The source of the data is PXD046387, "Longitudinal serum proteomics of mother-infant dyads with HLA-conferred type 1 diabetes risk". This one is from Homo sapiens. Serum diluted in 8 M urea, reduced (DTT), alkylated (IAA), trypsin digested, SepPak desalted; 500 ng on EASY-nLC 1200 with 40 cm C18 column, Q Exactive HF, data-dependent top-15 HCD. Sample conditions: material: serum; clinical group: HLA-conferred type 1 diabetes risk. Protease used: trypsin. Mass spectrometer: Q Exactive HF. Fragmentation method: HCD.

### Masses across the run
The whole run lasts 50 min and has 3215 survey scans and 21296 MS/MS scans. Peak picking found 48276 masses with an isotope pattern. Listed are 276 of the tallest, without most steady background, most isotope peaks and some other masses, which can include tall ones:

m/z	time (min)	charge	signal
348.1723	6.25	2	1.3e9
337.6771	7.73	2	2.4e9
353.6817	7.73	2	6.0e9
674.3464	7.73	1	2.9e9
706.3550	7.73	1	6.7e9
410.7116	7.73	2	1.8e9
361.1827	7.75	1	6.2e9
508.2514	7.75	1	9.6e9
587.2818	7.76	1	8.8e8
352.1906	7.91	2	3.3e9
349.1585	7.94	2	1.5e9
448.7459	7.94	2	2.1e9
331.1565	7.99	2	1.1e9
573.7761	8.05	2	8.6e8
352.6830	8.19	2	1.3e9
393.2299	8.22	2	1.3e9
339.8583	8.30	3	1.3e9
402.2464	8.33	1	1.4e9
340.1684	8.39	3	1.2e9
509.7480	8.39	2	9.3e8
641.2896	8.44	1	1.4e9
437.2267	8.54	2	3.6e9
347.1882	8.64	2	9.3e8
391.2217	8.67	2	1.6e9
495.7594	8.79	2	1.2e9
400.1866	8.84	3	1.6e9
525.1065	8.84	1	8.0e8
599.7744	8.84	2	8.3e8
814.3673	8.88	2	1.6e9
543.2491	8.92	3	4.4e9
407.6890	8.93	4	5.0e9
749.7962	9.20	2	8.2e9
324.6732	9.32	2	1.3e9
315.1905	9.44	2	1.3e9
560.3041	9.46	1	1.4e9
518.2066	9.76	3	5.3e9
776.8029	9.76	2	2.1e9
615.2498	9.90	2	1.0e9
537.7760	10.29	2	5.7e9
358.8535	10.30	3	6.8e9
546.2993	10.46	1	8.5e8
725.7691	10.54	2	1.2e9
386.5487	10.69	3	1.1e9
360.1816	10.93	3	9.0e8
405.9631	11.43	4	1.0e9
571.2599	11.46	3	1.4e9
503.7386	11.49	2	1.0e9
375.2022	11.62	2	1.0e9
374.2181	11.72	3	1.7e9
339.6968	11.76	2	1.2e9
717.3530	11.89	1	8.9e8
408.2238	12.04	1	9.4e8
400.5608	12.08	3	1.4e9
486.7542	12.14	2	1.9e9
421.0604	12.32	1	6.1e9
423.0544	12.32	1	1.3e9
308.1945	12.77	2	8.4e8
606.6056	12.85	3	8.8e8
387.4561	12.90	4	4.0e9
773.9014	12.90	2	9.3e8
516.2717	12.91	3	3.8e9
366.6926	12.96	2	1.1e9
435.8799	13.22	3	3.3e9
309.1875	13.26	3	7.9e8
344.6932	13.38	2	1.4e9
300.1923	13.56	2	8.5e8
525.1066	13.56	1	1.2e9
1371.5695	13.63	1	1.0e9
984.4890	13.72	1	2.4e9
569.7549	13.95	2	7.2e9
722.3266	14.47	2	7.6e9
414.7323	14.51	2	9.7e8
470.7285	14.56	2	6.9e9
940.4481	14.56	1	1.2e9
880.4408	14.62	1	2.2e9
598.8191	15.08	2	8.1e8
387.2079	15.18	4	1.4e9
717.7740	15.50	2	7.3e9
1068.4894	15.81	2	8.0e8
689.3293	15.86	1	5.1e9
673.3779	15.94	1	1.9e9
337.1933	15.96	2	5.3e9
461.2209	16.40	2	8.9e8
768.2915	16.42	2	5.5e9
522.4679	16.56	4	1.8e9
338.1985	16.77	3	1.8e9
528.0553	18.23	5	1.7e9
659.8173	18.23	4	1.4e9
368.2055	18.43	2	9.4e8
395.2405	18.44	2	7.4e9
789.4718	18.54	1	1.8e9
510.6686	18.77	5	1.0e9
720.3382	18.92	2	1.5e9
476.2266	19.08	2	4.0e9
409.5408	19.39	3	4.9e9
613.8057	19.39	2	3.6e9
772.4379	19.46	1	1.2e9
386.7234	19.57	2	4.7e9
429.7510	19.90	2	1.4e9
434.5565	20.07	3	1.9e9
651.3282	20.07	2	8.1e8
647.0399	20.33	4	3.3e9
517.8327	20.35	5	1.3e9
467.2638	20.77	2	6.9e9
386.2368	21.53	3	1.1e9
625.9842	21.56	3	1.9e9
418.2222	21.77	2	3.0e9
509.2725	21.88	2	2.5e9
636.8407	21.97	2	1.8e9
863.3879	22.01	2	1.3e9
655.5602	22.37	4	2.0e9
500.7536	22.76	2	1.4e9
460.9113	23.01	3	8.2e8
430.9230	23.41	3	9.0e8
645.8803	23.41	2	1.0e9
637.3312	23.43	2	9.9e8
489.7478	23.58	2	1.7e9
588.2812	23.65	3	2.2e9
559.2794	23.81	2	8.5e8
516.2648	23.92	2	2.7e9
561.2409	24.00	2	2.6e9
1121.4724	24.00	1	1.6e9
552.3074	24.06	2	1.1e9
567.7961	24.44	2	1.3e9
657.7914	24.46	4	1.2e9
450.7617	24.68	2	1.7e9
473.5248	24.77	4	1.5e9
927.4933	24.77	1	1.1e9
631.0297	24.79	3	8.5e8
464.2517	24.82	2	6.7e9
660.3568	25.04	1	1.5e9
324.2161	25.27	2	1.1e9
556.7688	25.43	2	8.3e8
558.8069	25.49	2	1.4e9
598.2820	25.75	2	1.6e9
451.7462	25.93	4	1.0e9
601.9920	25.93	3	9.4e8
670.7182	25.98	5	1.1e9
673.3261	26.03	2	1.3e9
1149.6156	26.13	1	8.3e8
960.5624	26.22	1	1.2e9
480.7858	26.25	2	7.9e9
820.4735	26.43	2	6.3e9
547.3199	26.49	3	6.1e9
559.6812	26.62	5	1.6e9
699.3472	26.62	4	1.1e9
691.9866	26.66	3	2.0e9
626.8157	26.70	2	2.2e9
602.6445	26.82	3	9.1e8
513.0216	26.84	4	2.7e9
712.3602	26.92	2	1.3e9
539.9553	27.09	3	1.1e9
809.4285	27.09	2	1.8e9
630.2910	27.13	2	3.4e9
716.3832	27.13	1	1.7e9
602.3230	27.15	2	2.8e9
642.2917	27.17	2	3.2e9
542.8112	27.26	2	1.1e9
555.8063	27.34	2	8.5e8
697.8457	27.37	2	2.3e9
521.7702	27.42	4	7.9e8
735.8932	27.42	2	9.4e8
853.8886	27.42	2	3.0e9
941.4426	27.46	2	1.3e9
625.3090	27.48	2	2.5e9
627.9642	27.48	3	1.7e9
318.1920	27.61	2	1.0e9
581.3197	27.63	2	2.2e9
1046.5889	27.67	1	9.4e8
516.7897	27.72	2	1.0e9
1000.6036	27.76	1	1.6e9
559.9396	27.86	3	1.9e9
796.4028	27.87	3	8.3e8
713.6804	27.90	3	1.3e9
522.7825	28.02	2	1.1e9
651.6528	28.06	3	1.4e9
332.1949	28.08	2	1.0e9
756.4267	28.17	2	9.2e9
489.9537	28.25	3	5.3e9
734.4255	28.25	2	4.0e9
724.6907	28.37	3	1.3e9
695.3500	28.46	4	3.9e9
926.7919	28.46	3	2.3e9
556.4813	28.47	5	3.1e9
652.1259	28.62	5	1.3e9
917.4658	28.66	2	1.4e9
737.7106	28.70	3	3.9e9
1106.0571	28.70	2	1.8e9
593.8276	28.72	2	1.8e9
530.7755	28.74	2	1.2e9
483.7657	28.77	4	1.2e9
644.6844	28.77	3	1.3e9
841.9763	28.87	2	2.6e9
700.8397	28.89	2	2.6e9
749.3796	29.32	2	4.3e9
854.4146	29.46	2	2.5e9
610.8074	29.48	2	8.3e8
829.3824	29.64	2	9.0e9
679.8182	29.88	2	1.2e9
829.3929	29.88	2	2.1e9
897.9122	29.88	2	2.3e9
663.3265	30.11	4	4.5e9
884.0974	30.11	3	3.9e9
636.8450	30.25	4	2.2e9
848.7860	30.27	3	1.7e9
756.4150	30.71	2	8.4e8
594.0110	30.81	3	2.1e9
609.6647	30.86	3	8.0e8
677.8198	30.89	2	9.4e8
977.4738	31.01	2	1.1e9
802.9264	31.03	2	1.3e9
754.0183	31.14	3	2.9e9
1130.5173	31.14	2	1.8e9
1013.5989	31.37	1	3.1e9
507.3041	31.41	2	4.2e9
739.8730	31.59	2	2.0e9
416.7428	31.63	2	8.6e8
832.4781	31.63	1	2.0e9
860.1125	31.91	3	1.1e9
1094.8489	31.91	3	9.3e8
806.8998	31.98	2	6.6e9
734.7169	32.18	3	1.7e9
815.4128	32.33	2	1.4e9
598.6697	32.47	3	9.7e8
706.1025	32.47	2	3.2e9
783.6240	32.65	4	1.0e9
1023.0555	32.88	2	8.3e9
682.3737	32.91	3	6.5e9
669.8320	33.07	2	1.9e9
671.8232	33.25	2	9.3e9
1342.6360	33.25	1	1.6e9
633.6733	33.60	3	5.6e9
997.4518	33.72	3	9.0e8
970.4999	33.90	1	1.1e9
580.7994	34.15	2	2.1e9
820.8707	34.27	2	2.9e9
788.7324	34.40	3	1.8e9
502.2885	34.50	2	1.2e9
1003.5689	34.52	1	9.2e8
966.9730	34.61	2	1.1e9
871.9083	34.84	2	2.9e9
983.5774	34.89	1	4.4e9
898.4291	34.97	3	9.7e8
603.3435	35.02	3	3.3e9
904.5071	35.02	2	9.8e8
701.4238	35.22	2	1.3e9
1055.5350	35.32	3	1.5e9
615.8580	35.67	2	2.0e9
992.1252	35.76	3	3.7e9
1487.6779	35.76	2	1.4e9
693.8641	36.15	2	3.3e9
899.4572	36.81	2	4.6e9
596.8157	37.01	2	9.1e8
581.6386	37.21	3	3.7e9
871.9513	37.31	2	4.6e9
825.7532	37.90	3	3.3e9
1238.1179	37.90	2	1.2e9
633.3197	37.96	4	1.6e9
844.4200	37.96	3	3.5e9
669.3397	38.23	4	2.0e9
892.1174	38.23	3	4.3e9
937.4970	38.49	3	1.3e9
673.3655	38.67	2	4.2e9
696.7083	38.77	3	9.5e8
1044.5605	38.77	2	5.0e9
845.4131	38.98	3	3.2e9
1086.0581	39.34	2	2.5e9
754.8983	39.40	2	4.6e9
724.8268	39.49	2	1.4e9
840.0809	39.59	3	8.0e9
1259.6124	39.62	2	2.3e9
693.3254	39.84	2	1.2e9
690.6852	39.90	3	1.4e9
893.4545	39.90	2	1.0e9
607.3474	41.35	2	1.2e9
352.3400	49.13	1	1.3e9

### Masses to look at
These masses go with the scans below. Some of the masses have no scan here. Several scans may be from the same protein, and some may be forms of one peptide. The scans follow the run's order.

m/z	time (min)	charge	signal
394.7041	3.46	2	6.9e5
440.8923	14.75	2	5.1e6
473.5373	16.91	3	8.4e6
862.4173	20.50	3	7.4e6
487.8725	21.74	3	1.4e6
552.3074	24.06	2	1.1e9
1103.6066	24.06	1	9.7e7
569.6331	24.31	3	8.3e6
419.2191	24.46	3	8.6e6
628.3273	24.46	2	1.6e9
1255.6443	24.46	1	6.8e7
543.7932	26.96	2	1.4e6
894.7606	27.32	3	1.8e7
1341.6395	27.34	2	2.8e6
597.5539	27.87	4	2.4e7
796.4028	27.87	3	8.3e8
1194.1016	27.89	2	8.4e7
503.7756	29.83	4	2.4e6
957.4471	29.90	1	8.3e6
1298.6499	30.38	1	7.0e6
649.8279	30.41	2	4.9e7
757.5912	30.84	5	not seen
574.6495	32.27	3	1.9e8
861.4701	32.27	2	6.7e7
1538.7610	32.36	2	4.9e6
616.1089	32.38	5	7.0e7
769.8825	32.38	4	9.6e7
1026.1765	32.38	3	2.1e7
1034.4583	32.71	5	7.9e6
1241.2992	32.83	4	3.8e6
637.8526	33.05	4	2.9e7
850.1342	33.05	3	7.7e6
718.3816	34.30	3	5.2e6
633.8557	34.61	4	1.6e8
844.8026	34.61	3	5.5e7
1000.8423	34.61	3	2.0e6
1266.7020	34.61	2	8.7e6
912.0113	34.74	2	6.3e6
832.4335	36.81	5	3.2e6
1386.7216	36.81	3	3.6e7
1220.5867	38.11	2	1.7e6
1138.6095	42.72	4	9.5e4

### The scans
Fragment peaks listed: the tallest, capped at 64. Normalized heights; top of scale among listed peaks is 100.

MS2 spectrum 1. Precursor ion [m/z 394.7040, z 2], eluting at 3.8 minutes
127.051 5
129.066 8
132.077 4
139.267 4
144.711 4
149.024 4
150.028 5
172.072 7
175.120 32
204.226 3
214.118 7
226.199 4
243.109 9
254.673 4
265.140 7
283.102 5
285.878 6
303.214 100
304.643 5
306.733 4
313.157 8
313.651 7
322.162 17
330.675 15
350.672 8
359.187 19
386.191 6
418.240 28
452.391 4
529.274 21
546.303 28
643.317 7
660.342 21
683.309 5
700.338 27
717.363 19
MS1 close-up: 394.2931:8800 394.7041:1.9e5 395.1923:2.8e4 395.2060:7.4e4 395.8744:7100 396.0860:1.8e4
Peptide: AGNQDKR
Confidence in the match: 99%
Source protein: Alpha-2-macroglobulin (A2M, P01023)
Fragment assignments: 129.066: b2; 172.072: int(GN); 175.120: y1; 243.109: b3; 265.140: y4-NH3^2; 303.214: y2; 322.162: y5-NH3^2; 330.675: y5^2; 350.672: y6-NH3^2; 359.187: y6^2; 386.191: p-NH3^2; 418.240: y3; 529.274: y4-NH3; 546.303: y4; 643.317: y5-NH3; 660.342: y5; 700.338: y6-NH3; 717.363: y6

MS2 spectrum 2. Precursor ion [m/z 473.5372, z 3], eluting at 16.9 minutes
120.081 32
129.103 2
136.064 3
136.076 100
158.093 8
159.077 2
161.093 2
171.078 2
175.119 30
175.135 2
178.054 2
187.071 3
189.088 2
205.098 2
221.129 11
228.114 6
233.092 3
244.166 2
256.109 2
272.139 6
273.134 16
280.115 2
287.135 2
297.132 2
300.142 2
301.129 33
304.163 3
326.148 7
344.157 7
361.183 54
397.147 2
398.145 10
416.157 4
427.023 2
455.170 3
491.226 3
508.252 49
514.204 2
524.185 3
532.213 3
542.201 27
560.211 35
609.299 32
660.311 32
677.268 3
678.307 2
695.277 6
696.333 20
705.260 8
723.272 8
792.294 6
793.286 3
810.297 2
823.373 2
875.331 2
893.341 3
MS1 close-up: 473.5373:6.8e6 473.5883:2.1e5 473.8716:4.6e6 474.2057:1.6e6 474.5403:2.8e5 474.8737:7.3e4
Peptide: HYDGSYSTFGER
Confidence in the match: 99%
Source protein: Alpha-2-macroglobulin (A2M, P01023)
Fragment assignments: 120.081: imm F; 136.076: imm Y; 158.093: y1-NH3; 159.077: int(GE-CO); 161.093: int(ST-CO); 171.078: int(ST-H2O); 175.119: y1; 187.071: int(GE); 189.088: int(ST); 205.098: int(FG); 273.134: a2; 287.135: y2-NH3; 301.129: b2; 304.163: y2; 344.157: y3-NH3; 361.183: y3; 398.145: b3-H2O; 416.157: b3; 455.170: b4-H2O; 491.226: y4-NH3; 508.252: y4; 532.213: a5; 542.201: b5-H2O; 560.211: b5; 609.299: y5; 695.277: a6; 696.333: y6; 705.260: b6-H2O; 723.272: b6; 792.294: b7-H2O; 893.341: b8-H2O

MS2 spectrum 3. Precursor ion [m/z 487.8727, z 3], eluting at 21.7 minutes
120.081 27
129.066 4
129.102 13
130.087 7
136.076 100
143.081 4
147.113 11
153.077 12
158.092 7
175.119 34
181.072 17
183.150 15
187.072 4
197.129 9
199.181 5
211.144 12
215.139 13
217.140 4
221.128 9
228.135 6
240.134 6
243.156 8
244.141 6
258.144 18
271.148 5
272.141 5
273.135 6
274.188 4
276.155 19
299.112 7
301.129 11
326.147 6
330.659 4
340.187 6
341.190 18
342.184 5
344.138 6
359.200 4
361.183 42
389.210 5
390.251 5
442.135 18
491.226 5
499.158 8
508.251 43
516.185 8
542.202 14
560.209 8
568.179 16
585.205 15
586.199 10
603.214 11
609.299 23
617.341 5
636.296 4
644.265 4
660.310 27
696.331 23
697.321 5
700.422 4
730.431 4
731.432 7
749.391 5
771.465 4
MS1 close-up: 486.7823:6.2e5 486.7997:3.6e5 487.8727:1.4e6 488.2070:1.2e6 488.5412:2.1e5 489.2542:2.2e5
Against scan 2, this peptide measures about 43.01 Da heavier. The peaks in common include that scan's y1, y3, y4, y5 and y6. Moved by the same mass: scan 2's b2 to 344.138, b5 to 603.214.
Peptide: (+43.01)-HYDGSYSTFGER
Confidence in the match: 90%
Source protein: Alpha-2-macroglobulin (A2M, P01023)
Fragment assignments: 120.081: imm F; 136.076: imm Y; 153.077: a1; 158.092: y1-NH3; 175.119: y1; 181.072: b1; 187.072: int(GE); 344.138: b2; 361.183: y3; 491.226: y4-NH3; 508.251: y4; 516.185: b4; 585.205: b5-H2O; 603.214: b5; 609.299: y5; 696.331: y6

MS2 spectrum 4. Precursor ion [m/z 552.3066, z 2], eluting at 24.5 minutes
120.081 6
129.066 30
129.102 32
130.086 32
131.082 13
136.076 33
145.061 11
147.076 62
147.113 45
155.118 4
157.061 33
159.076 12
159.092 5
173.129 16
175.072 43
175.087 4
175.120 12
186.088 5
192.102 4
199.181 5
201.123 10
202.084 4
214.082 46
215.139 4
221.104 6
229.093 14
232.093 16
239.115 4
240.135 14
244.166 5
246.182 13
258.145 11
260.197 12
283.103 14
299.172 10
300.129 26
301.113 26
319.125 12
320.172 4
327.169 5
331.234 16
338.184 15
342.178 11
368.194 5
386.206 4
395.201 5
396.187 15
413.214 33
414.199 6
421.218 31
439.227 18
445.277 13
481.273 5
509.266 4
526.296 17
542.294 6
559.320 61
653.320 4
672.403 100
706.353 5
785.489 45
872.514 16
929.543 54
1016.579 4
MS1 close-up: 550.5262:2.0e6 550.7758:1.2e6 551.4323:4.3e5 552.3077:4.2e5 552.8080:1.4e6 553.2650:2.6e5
Peptide: SSGSLLNNAIK
Confidence in the match: 99%
Source protein: Alpha-2-macroglobulin (A2M, P01023) (or a close relative)
Fragment assignments: 129.102: y1-H2O; 130.086: y1-NH3; 145.061: int(SG); 147.076: a2; 147.113: y1; 157.061: b2-H2O; 173.129: int(SL-CO); 175.072: b2; 186.088: int(NA); 201.123: int(SL); 214.082: b3-H2O; 229.093: int(NN); 232.093: b3; 240.135: int(GSL-H2O); 258.145: int(GSL); 260.197: y2; 299.172: int(NAI); 300.129: int(NNA); 301.113: b4-H2O; 319.125: b4; 331.234: y3; 342.178: int(LNN); 413.214: int(LNNA); 414.199: b5-H2O; 445.277: y4; 542.294: y5-NH3; 559.320: y5; 672.403: y6; 785.489: y7; 872.514: y8; 929.543: y9; 1016.579: y10

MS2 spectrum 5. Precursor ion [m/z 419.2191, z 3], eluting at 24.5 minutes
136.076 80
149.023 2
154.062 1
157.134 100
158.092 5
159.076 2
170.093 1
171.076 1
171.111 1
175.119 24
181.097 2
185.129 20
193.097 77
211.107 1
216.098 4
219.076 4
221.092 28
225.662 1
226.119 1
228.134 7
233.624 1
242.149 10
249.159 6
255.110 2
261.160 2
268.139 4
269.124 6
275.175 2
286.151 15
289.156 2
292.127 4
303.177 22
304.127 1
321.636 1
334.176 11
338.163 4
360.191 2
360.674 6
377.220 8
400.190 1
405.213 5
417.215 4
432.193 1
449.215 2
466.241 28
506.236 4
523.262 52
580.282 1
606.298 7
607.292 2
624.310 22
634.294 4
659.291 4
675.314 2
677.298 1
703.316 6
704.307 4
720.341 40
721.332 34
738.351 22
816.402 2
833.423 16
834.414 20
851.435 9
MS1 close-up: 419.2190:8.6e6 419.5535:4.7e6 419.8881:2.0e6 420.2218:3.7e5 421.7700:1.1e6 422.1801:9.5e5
Peptide: AIGYLNTGYQR
Confidence in the match: 99%
Source protein: Alpha-2-macroglobulin (A2M, P01023)
Fragment assignments: 136.076: imm Y; 157.134: a2; 158.092: y1-NH3; 159.076: int(TG); 171.111: int(IG); 175.119: y1; 185.129: b2; 193.097: int(GY-CO); 216.098: int(NT); 221.092: int(GY); 228.134: int(LN); 233.624: y3^2; 242.149: b3; 286.151: y2-NH3; 292.127: int(YQ); 303.177: y2; 334.176: int(IGY); 360.674: y6-H2O^2; 377.220: a4; 405.213: b4; 417.215: y7-H2O^2; 449.215: y3-NH3; 466.241: y3; 506.236: y4-NH3; 523.262: y4; 606.298: y5-H2O; 624.310: y5; 720.341: y6-H2O; 721.332: y6-NH3; 738.351: y6; 833.423: y7-H2O; 834.414: y7-NH3; 851.435: y7

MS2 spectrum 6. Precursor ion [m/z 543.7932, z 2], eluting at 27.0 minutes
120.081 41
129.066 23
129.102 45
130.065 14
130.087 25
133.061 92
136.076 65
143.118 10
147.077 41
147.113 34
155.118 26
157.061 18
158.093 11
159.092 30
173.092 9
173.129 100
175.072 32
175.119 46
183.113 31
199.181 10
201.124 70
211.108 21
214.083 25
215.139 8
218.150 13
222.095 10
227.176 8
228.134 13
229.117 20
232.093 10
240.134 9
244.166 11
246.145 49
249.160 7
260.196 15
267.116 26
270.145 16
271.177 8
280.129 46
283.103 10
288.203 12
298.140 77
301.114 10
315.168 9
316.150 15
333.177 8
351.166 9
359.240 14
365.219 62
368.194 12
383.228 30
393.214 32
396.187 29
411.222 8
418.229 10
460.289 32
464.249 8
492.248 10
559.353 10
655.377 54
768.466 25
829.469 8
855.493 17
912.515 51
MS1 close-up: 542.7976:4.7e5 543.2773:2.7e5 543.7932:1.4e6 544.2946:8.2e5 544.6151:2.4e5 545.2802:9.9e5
Against scan 4, the neutral mass is about 17.03 Da lighter. The peaks in common include scan 4's b2, b3, y1 and y2. Moved by the same mass: that scan's y6 to 655.377, y7 to 768.466, y8 to 855.493, y9 to 912.515.
Peptide: SSGSLLNN(-17.03)AIK
Confidence in the match: 55%
Could also be: SSGSLLN(-17.03)NAIK 15%
These differ only in where the modification sits.
Source protein: Alpha-2-macroglobulin (A2M, P01023) (or a close relative), if the peptide is right
Fragment assignments, assuming the first: 129.102: y1-H2O; 130.087: y1-NH3; 147.077: a2; 147.113: y1; 157.061: b2-H2O; 175.072: b2; 214.083: b3-H2O; 232.093: b3; 260.196: y2; 283.103: int(NN(-17.03)A); 301.114: b4-H2O; 396.187: int(LNN(-17.03)A); 411.222: y4-NH3; 655.377: y6; 768.466: y7; 855.493: y8; 912.515: y9

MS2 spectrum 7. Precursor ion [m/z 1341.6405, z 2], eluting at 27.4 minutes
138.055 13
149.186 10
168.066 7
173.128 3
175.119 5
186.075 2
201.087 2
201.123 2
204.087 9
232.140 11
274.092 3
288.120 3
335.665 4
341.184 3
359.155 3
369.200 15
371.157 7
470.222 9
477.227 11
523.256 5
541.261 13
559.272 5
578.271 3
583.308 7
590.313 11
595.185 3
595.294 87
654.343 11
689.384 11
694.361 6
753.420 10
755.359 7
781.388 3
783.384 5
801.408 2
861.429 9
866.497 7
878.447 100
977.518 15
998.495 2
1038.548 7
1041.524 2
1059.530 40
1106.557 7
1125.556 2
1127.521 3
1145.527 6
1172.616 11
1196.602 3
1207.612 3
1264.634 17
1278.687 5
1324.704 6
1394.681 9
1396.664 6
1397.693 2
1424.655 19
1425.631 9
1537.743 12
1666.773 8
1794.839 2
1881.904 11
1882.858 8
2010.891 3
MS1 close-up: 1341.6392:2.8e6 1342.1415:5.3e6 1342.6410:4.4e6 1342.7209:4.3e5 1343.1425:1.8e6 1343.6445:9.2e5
Peptide: TVSAEALESQELC(+57.02)GTEVPSVPEHGR
Confidence in the match: 99%
Source protein: Alpha-2-macroglobulin (A2M, P01023)
Fragment assignments: 173.128: a2; 175.119: y1; 201.087: int(AE); 201.123: b2; 232.140: y2; 288.120: int(SAE); 341.184: b4-H2O; 359.155: int(SAEA); 369.200: y3; 470.222: b5-H2O; 541.261: b6-H2O; 559.272: b6; 578.271: y5-NH3; 595.294: y5; 654.343: b7-H2O; 694.361: y6; 781.388: y7; 783.384: b8-H2O; 801.408: b8; 861.429: y8-NH3; 878.447: y8; 977.518: y9; 1106.557: y10; 1127.521: b11-H2O; 1145.527: b11; 1207.612: y11; 1264.634: y12; 1424.655: y13; 1537.743: y14; 1666.773: y15; 1794.839: y16

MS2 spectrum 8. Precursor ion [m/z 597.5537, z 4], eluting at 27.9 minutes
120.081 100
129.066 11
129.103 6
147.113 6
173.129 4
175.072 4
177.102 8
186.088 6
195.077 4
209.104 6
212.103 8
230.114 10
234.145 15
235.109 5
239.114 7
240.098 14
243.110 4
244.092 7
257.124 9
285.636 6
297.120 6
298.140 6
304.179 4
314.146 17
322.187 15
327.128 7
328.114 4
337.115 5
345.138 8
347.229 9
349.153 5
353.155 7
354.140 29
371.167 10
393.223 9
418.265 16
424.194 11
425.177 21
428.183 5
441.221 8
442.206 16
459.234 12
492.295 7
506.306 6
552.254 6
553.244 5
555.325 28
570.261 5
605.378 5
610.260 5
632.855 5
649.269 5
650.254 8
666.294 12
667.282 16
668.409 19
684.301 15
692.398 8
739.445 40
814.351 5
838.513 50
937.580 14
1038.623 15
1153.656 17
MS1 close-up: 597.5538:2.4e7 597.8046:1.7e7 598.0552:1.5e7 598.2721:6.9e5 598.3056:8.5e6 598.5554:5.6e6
Peptide: QQNAQGGFSSTQDTVVALHALSK
Confidence in the match: 99%
Source protein: Alpha-2-macroglobulin (A2M, P01023)
Fragment assignments: 120.081: imm F; 129.103: y1-H2O; 147.113: y1; 175.072: int(SS); 186.088: int(NA); 209.104: int(HA); 212.103: int(TQ-H2O); 230.114: int(TQ); 234.145: y2; 235.109: int(FS); 239.114: b2-H2O; 240.098: b2-NH3; 243.110: int(QN); 244.092: int(QD); 257.124: b2; 314.146: int(QNA); 322.187: int(ALH); 327.128: int(TQD-H2O); 345.138: int(TQD); 347.229: y3; 349.153: int(GGFS); 353.155: b3-H2O; 354.140: b3-NH3; 371.167: b3; 393.223: int(ALHA); 418.265: y4; 424.194: b4-H2O; 425.177: b4-NH3; 442.206: b4; 552.254: b5-H2O; 555.325: y5; 570.261: b5; 610.260: b6-NH3; 632.855: y12-NH3^2; 666.294: b7-H2O; 667.282: b7-NH3; 668.409: y6; 684.301: b7; 739.445: y7; 814.351: b8-NH3; 838.513: y8; 937.580: y9; 1038.623: y10; 1153.656: y11

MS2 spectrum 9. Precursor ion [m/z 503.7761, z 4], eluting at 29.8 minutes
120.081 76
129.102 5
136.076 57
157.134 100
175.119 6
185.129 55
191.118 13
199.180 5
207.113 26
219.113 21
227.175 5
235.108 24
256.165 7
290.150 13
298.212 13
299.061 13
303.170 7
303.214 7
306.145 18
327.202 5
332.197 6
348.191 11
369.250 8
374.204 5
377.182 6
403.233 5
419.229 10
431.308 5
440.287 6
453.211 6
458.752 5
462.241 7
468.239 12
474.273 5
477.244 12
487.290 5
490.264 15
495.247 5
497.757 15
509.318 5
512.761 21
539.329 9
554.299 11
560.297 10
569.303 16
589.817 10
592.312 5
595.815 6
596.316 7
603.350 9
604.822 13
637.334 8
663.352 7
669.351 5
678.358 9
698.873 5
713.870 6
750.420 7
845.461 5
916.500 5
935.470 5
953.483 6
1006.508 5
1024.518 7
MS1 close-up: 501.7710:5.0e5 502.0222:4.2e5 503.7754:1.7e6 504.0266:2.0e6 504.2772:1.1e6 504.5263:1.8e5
Peptide: not identified

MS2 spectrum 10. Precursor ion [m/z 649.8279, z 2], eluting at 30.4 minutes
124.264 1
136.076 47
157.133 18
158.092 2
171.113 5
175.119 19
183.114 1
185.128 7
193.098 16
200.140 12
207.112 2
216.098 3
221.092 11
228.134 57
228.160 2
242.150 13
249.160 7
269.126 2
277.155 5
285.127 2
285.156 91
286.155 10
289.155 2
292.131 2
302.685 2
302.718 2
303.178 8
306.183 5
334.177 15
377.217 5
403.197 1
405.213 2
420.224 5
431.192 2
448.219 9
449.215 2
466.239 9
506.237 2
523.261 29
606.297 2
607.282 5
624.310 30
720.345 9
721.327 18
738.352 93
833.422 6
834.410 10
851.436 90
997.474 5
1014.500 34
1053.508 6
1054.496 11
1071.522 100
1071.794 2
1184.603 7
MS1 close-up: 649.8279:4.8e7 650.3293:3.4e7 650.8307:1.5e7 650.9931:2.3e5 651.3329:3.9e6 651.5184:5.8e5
Compared with scan 5, this peptide measures about 43.01 Da heavier. The peaks in common include that scan's y1, y2, y3, y4, y5, y6 and y7. Moved by the same mass: that scan's b2 to 228.134, b3 to 285.156, b4 to 448.219.
Peptide: (+43.01)-AIGYLNTGYQR
Confidence in the match: 85%
Source protein: Alpha-2-macroglobulin (A2M, P01023)
Fragment assignments: 136.076: imm Y; 158.092: y1-NH3; 171.113: int(IG); 175.119: y1; 193.098: int(GY-CO); 200.140: a2; 216.098: int(NT); 221.092: int(GY); 228.134: b2; 249.160: int(YL-CO); 277.155: int(YL); 285.156: b3; 292.131: int(YQ); 303.178: y2; 334.177: int(IGY); 420.224: a4; 448.219: b4; 449.215: y3-NH3; 466.239: y3; 506.237: y4-NH3; 523.261: y4; 606.297: y5-H2O; 607.282: y5-NH3; 624.310: y5; 720.345: y6-H2O; 721.327: y6-NH3; 738.352: y6; 833.422: b8; 834.410: y7-NH3; 851.436: y7; 997.474: y8-NH3; 1014.500: y8; 1053.508: y9-H2O; 1054.496: y9-NH3; 1071.522: y9; 1184.603: y10

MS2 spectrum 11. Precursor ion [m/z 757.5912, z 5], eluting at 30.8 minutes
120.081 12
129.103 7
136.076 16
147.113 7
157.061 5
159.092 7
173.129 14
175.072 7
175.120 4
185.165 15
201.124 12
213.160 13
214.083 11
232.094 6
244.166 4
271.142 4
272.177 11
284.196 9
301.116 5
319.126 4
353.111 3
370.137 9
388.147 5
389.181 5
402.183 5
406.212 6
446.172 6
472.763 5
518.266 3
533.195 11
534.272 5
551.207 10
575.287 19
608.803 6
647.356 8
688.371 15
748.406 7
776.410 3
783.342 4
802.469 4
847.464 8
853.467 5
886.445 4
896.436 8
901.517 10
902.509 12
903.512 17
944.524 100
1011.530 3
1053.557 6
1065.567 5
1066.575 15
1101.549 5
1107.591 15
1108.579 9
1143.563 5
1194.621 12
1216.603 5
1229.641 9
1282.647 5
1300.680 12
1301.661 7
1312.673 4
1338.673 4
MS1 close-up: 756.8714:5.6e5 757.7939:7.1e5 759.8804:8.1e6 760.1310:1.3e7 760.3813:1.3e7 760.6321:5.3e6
Peptide: WITKQQNAQGGFSSTQDTVVALHALSKYGAATFTR picked at isotope +1
Confidence in the match: 30%
Source protein: Alpha-2-macroglobulin (A2M, P01023), if the peptide is right
Fragment assignments: 120.081: imm F; 136.076: imm Y; 159.092: imm W; 175.120: y1; 272.177: a2; 284.196: int(VAL); 406.212: y3-NH3; 853.467: y16^2; 886.445: y8; 944.524: y18-H2O^2; 1066.575: y20-NH3^2; 1101.549: y10; 1194.621: b11-H2O

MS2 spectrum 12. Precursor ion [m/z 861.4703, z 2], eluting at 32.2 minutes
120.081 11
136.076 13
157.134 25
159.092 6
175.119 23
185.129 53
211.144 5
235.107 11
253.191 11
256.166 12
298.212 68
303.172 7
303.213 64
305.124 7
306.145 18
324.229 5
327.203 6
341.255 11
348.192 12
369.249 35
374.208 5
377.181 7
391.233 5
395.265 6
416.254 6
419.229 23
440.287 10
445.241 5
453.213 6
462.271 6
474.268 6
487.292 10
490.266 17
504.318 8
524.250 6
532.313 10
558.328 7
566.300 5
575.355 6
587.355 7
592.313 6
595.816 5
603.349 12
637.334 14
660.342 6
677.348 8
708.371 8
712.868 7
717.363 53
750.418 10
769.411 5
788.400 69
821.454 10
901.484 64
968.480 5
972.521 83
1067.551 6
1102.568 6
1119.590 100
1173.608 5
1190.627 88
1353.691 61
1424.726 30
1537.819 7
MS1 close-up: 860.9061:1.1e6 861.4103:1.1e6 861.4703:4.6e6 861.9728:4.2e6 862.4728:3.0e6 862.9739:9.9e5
Against scan 1, the neutral mass is about 933.53 Da heavier. Shared peaks include scan 1's y1, y2, y5 and y6.
Peptide: ALLAYAFALAGNQDKR
Confidence in the match: 99%
Source protein: Alpha-2-macroglobulin (A2M, P01023)
Fragment assignments: 120.081: imm F; 136.076: imm Y; 157.134: a2; 175.119: y1; 185.129: b2; 235.107: int(AY); 256.166: int(ALA); 298.212: b3; 303.213: y2; 306.145: int(AYA); 341.255: a4; 348.192: int(LAY); 369.249: b4; 419.229: int(LAYA); 453.213: int(AYAF); 504.318: a5; 532.313: b5; 575.355: a6; 595.816: y11^2; 603.349: b6; 660.342: y5; 677.348: y12^2; 712.868: y13^2; 717.363: y6; 750.418: b7; 769.411: y14^2; 788.400: y7; 821.454: b8; 901.484: y8; 972.521: y9; 1102.568: y10-NH3; 1119.590: y10; 1173.608: y11-NH3; 1190.627: y11; 1353.691: y12; 1424.726: y13; 1537.819: y14

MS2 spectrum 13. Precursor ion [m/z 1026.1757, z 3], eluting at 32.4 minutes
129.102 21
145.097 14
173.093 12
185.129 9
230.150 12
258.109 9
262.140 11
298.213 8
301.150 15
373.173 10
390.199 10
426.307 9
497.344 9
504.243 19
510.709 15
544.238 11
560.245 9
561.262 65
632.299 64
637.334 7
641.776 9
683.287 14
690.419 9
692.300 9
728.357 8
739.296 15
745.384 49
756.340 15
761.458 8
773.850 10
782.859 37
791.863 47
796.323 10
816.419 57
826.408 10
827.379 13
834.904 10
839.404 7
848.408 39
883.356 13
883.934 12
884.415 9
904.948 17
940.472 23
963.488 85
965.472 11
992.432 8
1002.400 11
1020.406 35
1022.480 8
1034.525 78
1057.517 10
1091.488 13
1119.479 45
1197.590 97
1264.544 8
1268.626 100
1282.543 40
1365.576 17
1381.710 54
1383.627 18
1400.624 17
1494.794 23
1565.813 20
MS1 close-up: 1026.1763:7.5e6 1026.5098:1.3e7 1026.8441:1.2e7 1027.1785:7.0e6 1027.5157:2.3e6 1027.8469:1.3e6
Peptide: TAQEGDHGSHVYTKALLAYAFALAGNQDK
Confidence in the match: 99%
Source protein: Alpha-2-macroglobulin (A2M, P01023)
Fragment assignments: 129.102: y1-H2O; 145.097: a2; 173.093: b2; 185.129: int(AL); 230.150: int(TK); 258.109: int(QE); 262.140: y2; 298.213: int(ALL); 301.150: b3; 373.173: y3-NH3; 390.199: y3; 426.307: int(KALL); 504.243: y4; 510.709: b10^2; 544.238: y5-NH3; 560.245: b11^2; 561.262: y5; 632.299: y6; 641.776: b12^2; 692.300: b13^2; 728.357: y7-NH3; 739.296: b7; 745.384: y7; 756.340: b14^2; 782.859: b15-H2O^2; 791.863: b15^2; 796.323: b8; 816.419: y8; 839.404: b16-H2O^2; 848.408: b16^2; 883.356: b9; 904.948: b17^2; 940.472: b18^2; 963.488: y9; 1002.400: b10-H2O; 1020.406: b10; 1034.525: y10; 1057.517: b20^2; 1091.488: a11; 1119.479: b11; 1197.590: y11; 1264.544: b12-H2O; 1268.626: y12; 1282.543: b12; 1365.576: b13-H2O; 1381.710: y13; 1494.794: y14

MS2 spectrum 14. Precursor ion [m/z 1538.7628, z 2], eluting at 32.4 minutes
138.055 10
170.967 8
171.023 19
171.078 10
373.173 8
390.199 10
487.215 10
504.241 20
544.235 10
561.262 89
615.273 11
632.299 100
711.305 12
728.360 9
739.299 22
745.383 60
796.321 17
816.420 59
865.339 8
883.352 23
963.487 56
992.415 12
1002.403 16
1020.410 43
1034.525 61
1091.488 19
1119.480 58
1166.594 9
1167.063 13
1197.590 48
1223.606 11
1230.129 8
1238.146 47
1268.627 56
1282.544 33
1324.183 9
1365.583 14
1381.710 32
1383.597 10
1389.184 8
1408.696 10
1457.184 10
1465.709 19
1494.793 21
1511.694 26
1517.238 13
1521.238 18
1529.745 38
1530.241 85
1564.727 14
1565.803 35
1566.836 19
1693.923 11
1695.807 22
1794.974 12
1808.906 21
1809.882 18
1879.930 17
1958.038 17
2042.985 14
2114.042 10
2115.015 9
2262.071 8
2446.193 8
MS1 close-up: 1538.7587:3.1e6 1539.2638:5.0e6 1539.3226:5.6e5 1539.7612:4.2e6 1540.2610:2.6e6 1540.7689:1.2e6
Same neutral mass as scan 13, in a different charge state and at about the same time. Shared peaks include scan 13's y7, y8, y9, y10, y11, y12, y13 and y14.
Peptide: TAQEGDHGSHVYTKALLAYAFALAGNQDK
Confidence in the match: 99%
Source protein: Alpha-2-macroglobulin (A2M, P01023)
Fragment assignments: 373.173: y3-NH3; 390.199: y3; 487.215: b5; 504.241: y4; 544.235: y5-NH3; 561.262: y5; 615.273: y6-NH3; 632.299: y6; 711.305: a7; 728.360: y7-NH3; 739.299: b7; 745.383: y7; 796.321: b8; 816.420: y8; 865.339: b9-H2O; 883.352: b9; 963.487: y9; 992.415: a10; 1002.403: b10-H2O; 1020.410: b10; 1034.525: y10; 1091.488: a11; 1119.480: b11; 1197.590: y11; 1238.146: y23^2; 1268.627: y12; 1282.544: b12; 1365.583: b13-H2O; 1381.710: y13; 1383.597: b13; 1457.184: b28-NH3^2; 1465.709: b28^2; 1494.793: y14; 1511.694: b14; 1529.745: p-H2O^2; 1530.241: p-NH3^2; 1564.727: b15-H2O; 1693.923: y16; 1695.807: b16; 1794.974: y17; 1808.906: b17; 1879.930: b18; 1958.038: y18; 2042.985: b19; 2114.042: b20

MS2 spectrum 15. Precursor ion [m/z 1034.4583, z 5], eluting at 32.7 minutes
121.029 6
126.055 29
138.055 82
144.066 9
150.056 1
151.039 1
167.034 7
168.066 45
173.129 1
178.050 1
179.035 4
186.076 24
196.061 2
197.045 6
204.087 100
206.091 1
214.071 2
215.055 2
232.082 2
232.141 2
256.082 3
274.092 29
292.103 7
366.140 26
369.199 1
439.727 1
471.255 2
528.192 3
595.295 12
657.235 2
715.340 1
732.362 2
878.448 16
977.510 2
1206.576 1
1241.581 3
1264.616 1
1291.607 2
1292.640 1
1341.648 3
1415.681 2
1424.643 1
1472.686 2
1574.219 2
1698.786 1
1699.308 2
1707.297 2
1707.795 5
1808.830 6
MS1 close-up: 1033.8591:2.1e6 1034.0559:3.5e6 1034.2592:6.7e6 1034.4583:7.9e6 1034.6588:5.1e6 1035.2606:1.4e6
Peptide: SLGNVNFTVSAEALESQELC(+57.02)GTEVPSVPEHGR plus an N-glycan near 1753 Da; its composition is open, taking the precursor as the M+2 isotope peak
Confidence in the match: 90%
Source protein: Alpha-2-macroglobulin (A2M, P01023)
Fragment assignments: 138.055: ox HexNAc fragment; 144.066: ox HexNAc fragment; 168.066: ox HexNAc-2H2O; 173.129: a2; 186.076: ox HexNAc-H2O; 204.087: ox HexNAc; 232.141: y2; 366.140: ox HexHexNAc; 369.199: y3; 439.727: y8^2; 471.255: b5; 528.192: ox Hex2HexNAc; 595.295: y5; 715.340: b7-NH3; 732.362: b7; 878.448: y8; 977.510: y9; 1241.581: y23^2; 1264.616: y12; 1341.648: y25^2; 1424.643: y13; 1707.297: Y0^2; 1707.795: Y0^2 13C; 1808.830: Y1^2

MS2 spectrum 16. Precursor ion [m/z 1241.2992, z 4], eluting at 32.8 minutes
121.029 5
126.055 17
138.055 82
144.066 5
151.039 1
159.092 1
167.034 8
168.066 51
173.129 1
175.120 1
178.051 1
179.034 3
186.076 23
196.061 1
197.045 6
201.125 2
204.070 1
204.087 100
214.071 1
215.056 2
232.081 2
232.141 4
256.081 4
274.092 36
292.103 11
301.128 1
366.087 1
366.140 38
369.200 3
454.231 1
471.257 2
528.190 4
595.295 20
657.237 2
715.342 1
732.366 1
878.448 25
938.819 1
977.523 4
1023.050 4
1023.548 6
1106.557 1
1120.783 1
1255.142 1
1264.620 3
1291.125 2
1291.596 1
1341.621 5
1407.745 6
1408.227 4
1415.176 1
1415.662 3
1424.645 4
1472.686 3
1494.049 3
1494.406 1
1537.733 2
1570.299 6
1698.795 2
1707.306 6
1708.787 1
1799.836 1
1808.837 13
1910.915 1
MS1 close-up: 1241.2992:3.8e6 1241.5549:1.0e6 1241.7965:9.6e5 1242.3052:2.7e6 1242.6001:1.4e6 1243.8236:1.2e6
Peptide: SLGNVN(+1548.54)FTVSAEALESQELC(+57.02)GTEVPSVPEHGR
Confidence in the match: 90%
Source protein: Alpha-2-macroglobulin (A2M, P01023)
Fragment assignments: 138.055: ox HexNAc fragment; 144.066: ox HexNAc fragment; 168.066: ox HexNAc-2H2O; 173.129: a2; 175.120: y1; 186.076: ox HexNAc-H2O; 201.125: b2; 204.087: ox HexNAc; 232.141: y2; 274.092: ox NeuAc-H2O; 292.103: ox NeuAc; 366.140: ox HexHexNAc; 369.200: y3; 454.231: b5-NH3; 471.257: b5; 528.190: ox Hex2HexNAc; 595.295: y5; 657.237: ox HexHexNAcNeuAc; 715.342: b7-NH3; 732.366: b7; 878.448: y8; 977.523: y9; 1106.557: y10; 1264.620: y12; 1291.125: y24^2; 1341.621: y25^2; 1415.176: y26^2; 1424.645: y13; 1537.733: y14; 1707.306: Y0^2; 1808.837: Y1^2

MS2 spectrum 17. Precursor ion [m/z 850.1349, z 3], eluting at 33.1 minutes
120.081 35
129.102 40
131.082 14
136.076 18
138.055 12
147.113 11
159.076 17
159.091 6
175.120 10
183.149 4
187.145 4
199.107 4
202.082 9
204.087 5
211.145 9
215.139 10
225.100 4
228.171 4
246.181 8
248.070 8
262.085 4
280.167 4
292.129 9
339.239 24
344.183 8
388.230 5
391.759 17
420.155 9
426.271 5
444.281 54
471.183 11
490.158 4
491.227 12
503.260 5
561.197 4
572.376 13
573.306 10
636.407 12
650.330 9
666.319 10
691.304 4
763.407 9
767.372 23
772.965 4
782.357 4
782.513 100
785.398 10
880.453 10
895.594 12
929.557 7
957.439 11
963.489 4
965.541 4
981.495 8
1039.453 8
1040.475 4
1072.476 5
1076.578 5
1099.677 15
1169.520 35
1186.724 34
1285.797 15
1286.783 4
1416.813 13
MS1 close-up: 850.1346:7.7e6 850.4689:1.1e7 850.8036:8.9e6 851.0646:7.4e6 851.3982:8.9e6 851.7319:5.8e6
Peptide: SASNM(+15.99)AIVDVKMVSGFIPLKPTVK
Confidence in the match: 99%
Source protein: Alpha-2-macroglobulin (A2M, P01023)
Fragment assignments: 120.081: imm F; 129.102: y1-H2O; 131.082: a2; 147.113: y1; 159.076: b2; 183.149: int(IP-CO); 199.107: int(PT); 202.082: int(SN); 211.145: int(IP); 228.171: y2-H2O; 246.181: y2; 262.085: int(NM(+15.99)); 292.129: int(SGF); 339.239: int(PLK); 391.759: y7^2; 420.155: int(ASNM(+15.99)); 426.271: y4-H2O; 444.281: y4; 490.158: b5-NH3; 561.197: b6-NH3; 572.376: y5; 636.407: int(PLKPTV); 691.304: b7; 772.965: y14^2; 782.513: y7; 895.594: y8; 929.557: y17^2; 1099.677: y10; 1186.724: y11; 1285.797: y12; 1416.813: y13

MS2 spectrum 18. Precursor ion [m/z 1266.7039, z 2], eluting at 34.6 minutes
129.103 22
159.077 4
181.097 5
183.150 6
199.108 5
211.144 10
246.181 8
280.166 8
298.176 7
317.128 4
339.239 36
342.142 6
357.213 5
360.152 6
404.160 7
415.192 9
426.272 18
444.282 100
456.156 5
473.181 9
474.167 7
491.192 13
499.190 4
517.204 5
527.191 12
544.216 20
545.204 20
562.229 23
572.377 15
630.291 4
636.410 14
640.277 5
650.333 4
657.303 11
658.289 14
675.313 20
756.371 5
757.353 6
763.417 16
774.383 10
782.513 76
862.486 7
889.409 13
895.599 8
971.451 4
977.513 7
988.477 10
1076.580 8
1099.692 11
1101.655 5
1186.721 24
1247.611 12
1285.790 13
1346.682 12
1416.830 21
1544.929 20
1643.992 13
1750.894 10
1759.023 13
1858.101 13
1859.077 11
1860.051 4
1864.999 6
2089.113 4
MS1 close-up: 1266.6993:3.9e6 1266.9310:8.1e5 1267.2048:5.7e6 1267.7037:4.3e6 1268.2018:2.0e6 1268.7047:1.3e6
Relative to scan 17, the neutral mass is about 15.99 Da lighter. The peaks in common include that scan's y4, y5, y7, y8, y10, y11, y12 and y13. Moved by the same mass: scan 17's b7 to 675.313.
Peptide: SASNMAIVDVKMVSGFIPLKPTVK
Confidence in the match: 99%
Source protein: Alpha-2-macroglobulin (A2M, P01023)
Fragment assignments: 129.103: y1-H2O; 159.077: b2; 181.097: int(PT-H2O); 183.150: int(IP-CO); 199.108: int(PT); 211.144: int(IP); 246.181: y2; 280.166: int(PTV-H2O); 298.176: int(PTV); 317.128: int(NMA); 339.239: int(PLK); 342.142: b4-H2O; 360.152: b4; 404.160: int(ASNM); 426.272: y4-H2O; 444.282: y4; 473.181: b5-H2O; 474.167: b5-NH3; 491.192: b5; 544.216: b6-H2O; 545.204: b6-NH3; 562.229: b6; 572.377: y5; 636.410: int(PLKPTV); 657.303: b7-H2O; 658.289: b7-NH3; 675.313: b7; 756.371: b8-H2O; 757.353: b8-NH3; 774.383: b8; 782.513: y7; 889.409: b9; 895.599: y8; 971.451: b10-NH3; 988.477: b10; 1099.692: y10; 1186.721: y11; 1247.611: b12; 1285.790: y12; 1346.682: b13; 1416.830: y13; 1544.929: y14; 1643.992: y15; 1750.894: b17; 1759.023: y16; 1858.101: y17; 2089.113: b20

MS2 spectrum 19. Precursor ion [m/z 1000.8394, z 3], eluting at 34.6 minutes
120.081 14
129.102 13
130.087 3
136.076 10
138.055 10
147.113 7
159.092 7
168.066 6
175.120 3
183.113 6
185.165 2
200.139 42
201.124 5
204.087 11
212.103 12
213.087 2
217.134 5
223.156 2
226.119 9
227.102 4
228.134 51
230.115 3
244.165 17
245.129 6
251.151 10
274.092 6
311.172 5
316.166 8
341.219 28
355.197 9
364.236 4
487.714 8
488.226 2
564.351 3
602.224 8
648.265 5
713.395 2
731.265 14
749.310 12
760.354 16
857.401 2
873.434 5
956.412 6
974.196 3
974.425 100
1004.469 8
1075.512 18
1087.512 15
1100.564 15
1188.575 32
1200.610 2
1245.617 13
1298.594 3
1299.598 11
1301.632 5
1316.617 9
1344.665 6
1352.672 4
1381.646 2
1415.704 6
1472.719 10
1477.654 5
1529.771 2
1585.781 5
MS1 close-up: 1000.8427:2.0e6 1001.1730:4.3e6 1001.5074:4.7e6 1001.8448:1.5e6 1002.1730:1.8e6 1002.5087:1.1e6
Peptide: NILPEKEEFPFALGVQTLPQTC(+57.02)DEPK
Confidence in the match: 99%
Source protein: Alpha-2-macroglobulin (A2M, P01023)
Fragment assignments: 120.081: imm F; 129.102: y1-H2O; 130.087: y1-NH3; 147.113: y1; 200.139: a2; 212.103: int(QT-H2O); 217.134: int(FP-CO); 226.119: int(PQ); 227.102: int(PE); 228.134: b2; 230.115: int(QT); 244.165: y2; 245.129: int(FP); 316.166: int(PFA); 341.219: b3; 355.197: y3-H2O; 487.714: y8^2; 488.226: y4; 602.224: int(PQTC(+57.02)D); 648.265: y5; 731.265: int(PQTC(+57.02)DE); 749.310: y6; 760.354: int(PEKEEF); 956.412: y8-H2O; 974.425: y8; 1087.512: y9; 1100.564: b9; 1188.575: y10; 1298.594: y11-H2O; 1299.598: y11-NH3; 1316.617: y11; 1344.665: b11; 1415.704: b12; 1472.719: y13; 1585.781: y14

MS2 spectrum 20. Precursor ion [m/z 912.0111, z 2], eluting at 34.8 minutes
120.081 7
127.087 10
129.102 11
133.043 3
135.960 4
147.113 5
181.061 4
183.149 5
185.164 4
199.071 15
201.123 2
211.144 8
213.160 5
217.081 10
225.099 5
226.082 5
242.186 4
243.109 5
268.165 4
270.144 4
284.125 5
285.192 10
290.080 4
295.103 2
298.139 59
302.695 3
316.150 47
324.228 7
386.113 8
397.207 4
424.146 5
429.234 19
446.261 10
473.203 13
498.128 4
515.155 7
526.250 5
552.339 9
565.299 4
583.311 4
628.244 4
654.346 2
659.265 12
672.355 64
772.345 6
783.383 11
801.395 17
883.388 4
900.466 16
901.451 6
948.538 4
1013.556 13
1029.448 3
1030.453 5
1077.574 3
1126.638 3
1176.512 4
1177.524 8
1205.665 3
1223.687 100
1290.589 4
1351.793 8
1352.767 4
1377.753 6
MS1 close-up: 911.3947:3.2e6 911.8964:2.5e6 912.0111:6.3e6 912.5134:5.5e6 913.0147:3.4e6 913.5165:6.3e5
Peptide: DTVIK(+43.01)PLLVEPEGLEK
Confidence in the match: 90%
Source protein: Alpha-2-macroglobulin (A2M, P01023)
Fragment assignments: 129.102: y1-H2O; 147.113: y1; 183.149: int(PL-CO); 185.164: int(VI-CO); 199.071: b2-H2O; 201.123: int(TV); 211.144: int(PL); 213.160: int(VI); 217.081: b2; 284.125: int(PEG); 285.192: int(IK(+43.01)); 298.139: b3-H2O; 316.150: b3; 324.228: int(PLL); 397.207: int(PEGL); 429.234: b4; 446.261: y4; 526.250: int(PEGLE); 552.339: int(PLLVE); 583.311: b5-NH3; 654.346: y6-H2O; 672.355: y6; 783.383: y7-H2O; 801.395: y7; 900.466: y8; 1013.556: y9; 1126.638: y10; 1223.687: y11; 1377.753: b12

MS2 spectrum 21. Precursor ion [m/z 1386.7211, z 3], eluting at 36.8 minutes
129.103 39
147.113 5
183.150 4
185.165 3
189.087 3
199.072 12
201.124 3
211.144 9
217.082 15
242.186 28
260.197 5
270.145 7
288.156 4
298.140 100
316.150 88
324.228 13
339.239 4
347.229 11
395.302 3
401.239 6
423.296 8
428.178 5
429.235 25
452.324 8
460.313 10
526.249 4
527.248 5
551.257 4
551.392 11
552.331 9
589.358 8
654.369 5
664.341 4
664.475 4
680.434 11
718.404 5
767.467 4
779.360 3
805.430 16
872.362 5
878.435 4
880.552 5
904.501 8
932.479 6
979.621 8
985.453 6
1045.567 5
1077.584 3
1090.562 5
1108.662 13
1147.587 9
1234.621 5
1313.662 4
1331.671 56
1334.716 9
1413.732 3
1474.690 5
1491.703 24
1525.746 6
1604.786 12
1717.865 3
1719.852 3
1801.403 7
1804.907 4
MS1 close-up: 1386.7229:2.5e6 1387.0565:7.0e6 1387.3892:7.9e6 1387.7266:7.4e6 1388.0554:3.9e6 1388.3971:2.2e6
Against scan 20, the neutral mass is about 2335.13 Da heavier. Shared peaks include scan 20's b2, b3, b4 and y1.
Peptide: DTVIKPLLVEPEGLEKETTFNSLLC(+57.02)PSGGEVSEELSLK
Confidence in the match: 99%
Source protein: Alpha-2-macroglobulin (A2M, P01023)
Fragment assignments: 129.103: y1-H2O; 147.113: y1; 183.150: int(PL-CO); 189.087: a2; 199.072: b2-H2O; 201.124: int(TV); 211.144: int(PL); 217.082: b2; 242.186: y2-H2O; 260.197: y2; 288.156: a3; 298.140: b3-H2O; 316.150: b3; 324.228: int(PLL); 339.239: int(IKP); 347.229: y3; 401.239: a4; 423.296: int(PLLV); 428.178: int(PSGGE); 429.235: b4; 452.324: int(IKPL); 460.313: y4; 526.249: int(PEGLE); 527.248: int(PSGGEV); 589.358: y5; 718.404: y6; 767.467: b7; 805.430: y7; 880.552: b8; 904.501: y8; 979.621: b9; 1090.562: y10; 1108.662: b10; 1147.587: y11; 1234.621: y12; 1313.662: y13-H2O; 1331.671: y13; 1491.703: y14; 1525.746: y28^2; 1604.786: y15; 1717.865: y16; 1801.403: y33^2; 1804.907: y17

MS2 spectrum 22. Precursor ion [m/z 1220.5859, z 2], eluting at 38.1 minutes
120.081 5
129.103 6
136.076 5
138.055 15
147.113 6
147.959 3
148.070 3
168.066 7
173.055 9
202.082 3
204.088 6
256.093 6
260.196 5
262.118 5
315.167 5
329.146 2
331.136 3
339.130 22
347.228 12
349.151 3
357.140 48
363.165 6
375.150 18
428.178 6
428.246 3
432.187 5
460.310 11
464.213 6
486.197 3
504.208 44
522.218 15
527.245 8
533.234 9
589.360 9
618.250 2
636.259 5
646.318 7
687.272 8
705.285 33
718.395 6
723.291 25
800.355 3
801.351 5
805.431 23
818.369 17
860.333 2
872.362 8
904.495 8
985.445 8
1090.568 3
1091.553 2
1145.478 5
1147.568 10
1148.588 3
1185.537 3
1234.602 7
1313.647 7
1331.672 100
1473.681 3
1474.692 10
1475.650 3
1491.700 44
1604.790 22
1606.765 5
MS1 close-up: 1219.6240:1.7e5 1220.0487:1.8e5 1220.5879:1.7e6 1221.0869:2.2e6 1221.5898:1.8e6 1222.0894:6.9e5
Against scan 21, this peptide measures about 1717.98 Da lighter. The peaks in common include scan 21's y7, y8, y10, y11, y12, y13, y14 and y15.
Peptide: (+43.01)-ETTFNSLLC(+57.02)PSGGEVSEELSLK
Confidence in the match: 90%
Source protein: Alpha-2-macroglobulin (A2M, P01023)
Fragment assignments: 120.081: imm F; 129.103: y1-H2O; 147.113: y1; 173.055: b1; 202.082: int(NS); 256.093: b2-H2O; 260.196: y2; 262.118: int(FN); 315.167: int(NSL); 347.228: y3; 349.151: int(FNS); 357.140: b3-H2O; 363.165: int(TFN); 375.150: b3; 428.178: int(PSGGE); 428.246: int(NSLL); 460.310: y4; 464.213: int(TTFN); 504.208: b4-H2O; 522.218: b4; 527.245: int(PSGGEV); 589.360: y5; 618.250: b5-H2O; 636.259: b5; 705.285: b6-H2O; 718.395: y6; 723.291: b6; 805.431: y7; 818.369: b7-H2O; 904.495: y8; 1090.568: y10; 1147.568: y11; 1234.602: y12; 1313.647: y13-H2O; 1331.672: y13; 1473.681: y14-H2O; 1474.692: y14-NH3; 1491.700: y14; 1604.790: y15

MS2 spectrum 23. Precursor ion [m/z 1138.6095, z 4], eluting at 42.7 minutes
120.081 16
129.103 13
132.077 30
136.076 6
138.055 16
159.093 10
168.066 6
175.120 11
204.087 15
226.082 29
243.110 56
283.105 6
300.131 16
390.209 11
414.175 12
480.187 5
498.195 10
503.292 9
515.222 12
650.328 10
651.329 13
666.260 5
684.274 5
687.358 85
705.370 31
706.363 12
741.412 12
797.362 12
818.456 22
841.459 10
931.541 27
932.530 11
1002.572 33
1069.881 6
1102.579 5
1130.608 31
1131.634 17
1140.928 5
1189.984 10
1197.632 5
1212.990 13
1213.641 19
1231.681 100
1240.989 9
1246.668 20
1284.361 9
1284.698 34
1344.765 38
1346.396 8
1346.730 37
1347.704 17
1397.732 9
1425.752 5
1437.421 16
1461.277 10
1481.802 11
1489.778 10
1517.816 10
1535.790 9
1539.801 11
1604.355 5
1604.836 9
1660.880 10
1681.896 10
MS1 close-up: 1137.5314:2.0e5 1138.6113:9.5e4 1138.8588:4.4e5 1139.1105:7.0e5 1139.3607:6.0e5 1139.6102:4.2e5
Peptide: NQGNTWLTAFVLKTFAQARAYIFIDEAHITQALIW(+15.99)LSQR
Confidence in the match: 90%
Source protein: Alpha-2-macroglobulin (A2M, P01023)
Fragment assignments: 120.081: imm F; 136.076: imm Y; 159.093: imm W; 175.120: y1; 226.082: b2-NH3; 243.110: b2; 283.105: b3-NH3; 300.131: b3; 390.209: y3; 414.175: b4; 498.195: b5-NH3; 503.292: y4; 515.222: b5; 684.274: b6-NH3; 687.358: y5-H2O; 705.370: y5; 741.412: y12^2; 797.362: b7-NH3; 818.456: y6; 841.459: y14^2; 931.541: y7; 1002.572: y8; 1069.881: b28^3; 1212.990: y31^3; 1231.681: y10; 1246.668: y32^3; 1284.361: y33^3; 1284.698: y33^3 13C; 1344.765: y11; 1346.396: y34^3; 1481.802: y12; 1535.790: b27^2; 1539.801: y26^2; 1660.880: b29^2; 1681.896: y14

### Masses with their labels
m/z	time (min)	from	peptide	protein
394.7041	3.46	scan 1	AGNQDKR	A2M
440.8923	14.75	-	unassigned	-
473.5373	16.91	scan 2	HYDGSYSTFGER	A2M
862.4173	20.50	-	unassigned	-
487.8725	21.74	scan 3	(+43.01)-HYDGSYSTFGER	A2M
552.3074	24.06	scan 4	SSGSLLNNAIK	A2M (or a close relative)
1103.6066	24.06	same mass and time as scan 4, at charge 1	SSGSLLNNAIK	A2M (or a close relative)
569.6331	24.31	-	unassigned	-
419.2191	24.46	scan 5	AIGYLNTGYQR	A2M
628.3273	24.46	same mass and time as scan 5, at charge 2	AIGYLNTGYQR	A2M
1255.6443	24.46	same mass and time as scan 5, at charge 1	AIGYLNTGYQR	A2M
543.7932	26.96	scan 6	SSGSLLNN(-17.03)AIK (uncertain)	A2M (or a close relative), if the peptide is right
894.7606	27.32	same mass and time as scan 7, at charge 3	TVSAEALESQELC(+57.02)GTEVPSVPEHGR	A2M
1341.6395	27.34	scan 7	TVSAEALESQELC(+57.02)GTEVPSVPEHGR	A2M
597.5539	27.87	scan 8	QQNAQGGFSSTQDTVVALHALSK	A2M
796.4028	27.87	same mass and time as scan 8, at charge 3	QQNAQGGFSSTQDTVVALHALSK	A2M
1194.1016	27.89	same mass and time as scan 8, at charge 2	QQNAQGGFSSTQDTVVALHALSK	A2M
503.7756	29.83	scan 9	unassigned	-
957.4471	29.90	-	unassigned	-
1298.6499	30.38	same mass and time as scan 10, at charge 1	(+43.01)-AIGYLNTGYQR	A2M
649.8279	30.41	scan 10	(+43.01)-AIGYLNTGYQR	A2M
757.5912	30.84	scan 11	WITKQQNAQGGFSSTQDTVVALHALSKYGAATFTR picked at isotope +1 (only a guess)	A2M, if the peptide is right
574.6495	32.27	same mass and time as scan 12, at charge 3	ALLAYAFALAGNQDKR	A2M
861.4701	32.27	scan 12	ALLAYAFALAGNQDKR	A2M
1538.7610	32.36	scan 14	TAQEGDHGSHVYTKALLAYAFALAGNQDK	A2M
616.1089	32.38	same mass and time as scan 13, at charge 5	TAQEGDHGSHVYTKALLAYAFALAGNQDK	A2M
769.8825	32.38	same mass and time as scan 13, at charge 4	TAQEGDHGSHVYTKALLAYAFALAGNQDK	A2M
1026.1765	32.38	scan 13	TAQEGDHGSHVYTKALLAYAFALAGNQDK	A2M
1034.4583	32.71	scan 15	SLGNVNFTVSAEALESQELC(+57.02)GTEVPSVPEHGR plus an N-glycan near 1753 Da; its composition is open, taking the precursor as the M+2 isotope peak	A2M
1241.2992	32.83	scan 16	SLGNVN(+1548.54)FTVSAEALESQELC(+57.02)GTEVPSVPEHGR	A2M
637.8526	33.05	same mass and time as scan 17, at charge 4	SASNM(+15.99)AIVDVKMVSGFIPLKPTVK	A2M
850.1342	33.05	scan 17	SASNM(+15.99)AIVDVKMVSGFIPLKPTVK	A2M
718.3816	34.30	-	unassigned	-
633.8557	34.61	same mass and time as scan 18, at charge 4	SASNMAIVDVKMVSGFIPLKPTVK	A2M
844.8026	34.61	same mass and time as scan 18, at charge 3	SASNMAIVDVKMVSGFIPLKPTVK	A2M
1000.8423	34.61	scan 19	NILPEKEEFPFALGVQTLPQTC(+57.02)DEPK	A2M
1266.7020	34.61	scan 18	SASNMAIVDVKMVSGFIPLKPTVK	A2M
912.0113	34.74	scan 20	DTVIK(+43.01)PLLVEPEGLEK	A2M
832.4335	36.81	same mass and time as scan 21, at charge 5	DTVIKPLLVEPEGLEKETTFNSLLC(+57.02)PSGGEVSEELSLK	A2M
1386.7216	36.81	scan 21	DTVIKPLLVEPEGLEKETTFNSLLC(+57.02)PSGGEVSEELSLK	A2M
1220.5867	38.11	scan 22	(+43.01)-ETTFNSLLC(+57.02)PSGGEVSEELSLK	A2M
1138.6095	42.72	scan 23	NQGNTWLTAFVLKTFAQARAYIFIDEAHITQALIW(+15.99)LSQR	A2M

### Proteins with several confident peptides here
- Scans 1, 2, 3, 4, 5, 7, 8, 10, 12, 13, 14, 15, 16, 17, 18, 19, 20, 21, 22 and 23: 15 peptides of Alpha-2-macroglobulin (A2M, P01023). These scans cover residues 864-895, 897-934, 1004-1014, 1020-1031, 1035-1073, 1082-1092, 1134-1163, 1241-1263, 1331-1356 and 1374-1397 of its 1474 residues. 1 of the peptides could also come from a close relative. Scans 6 and 11 may belong here too.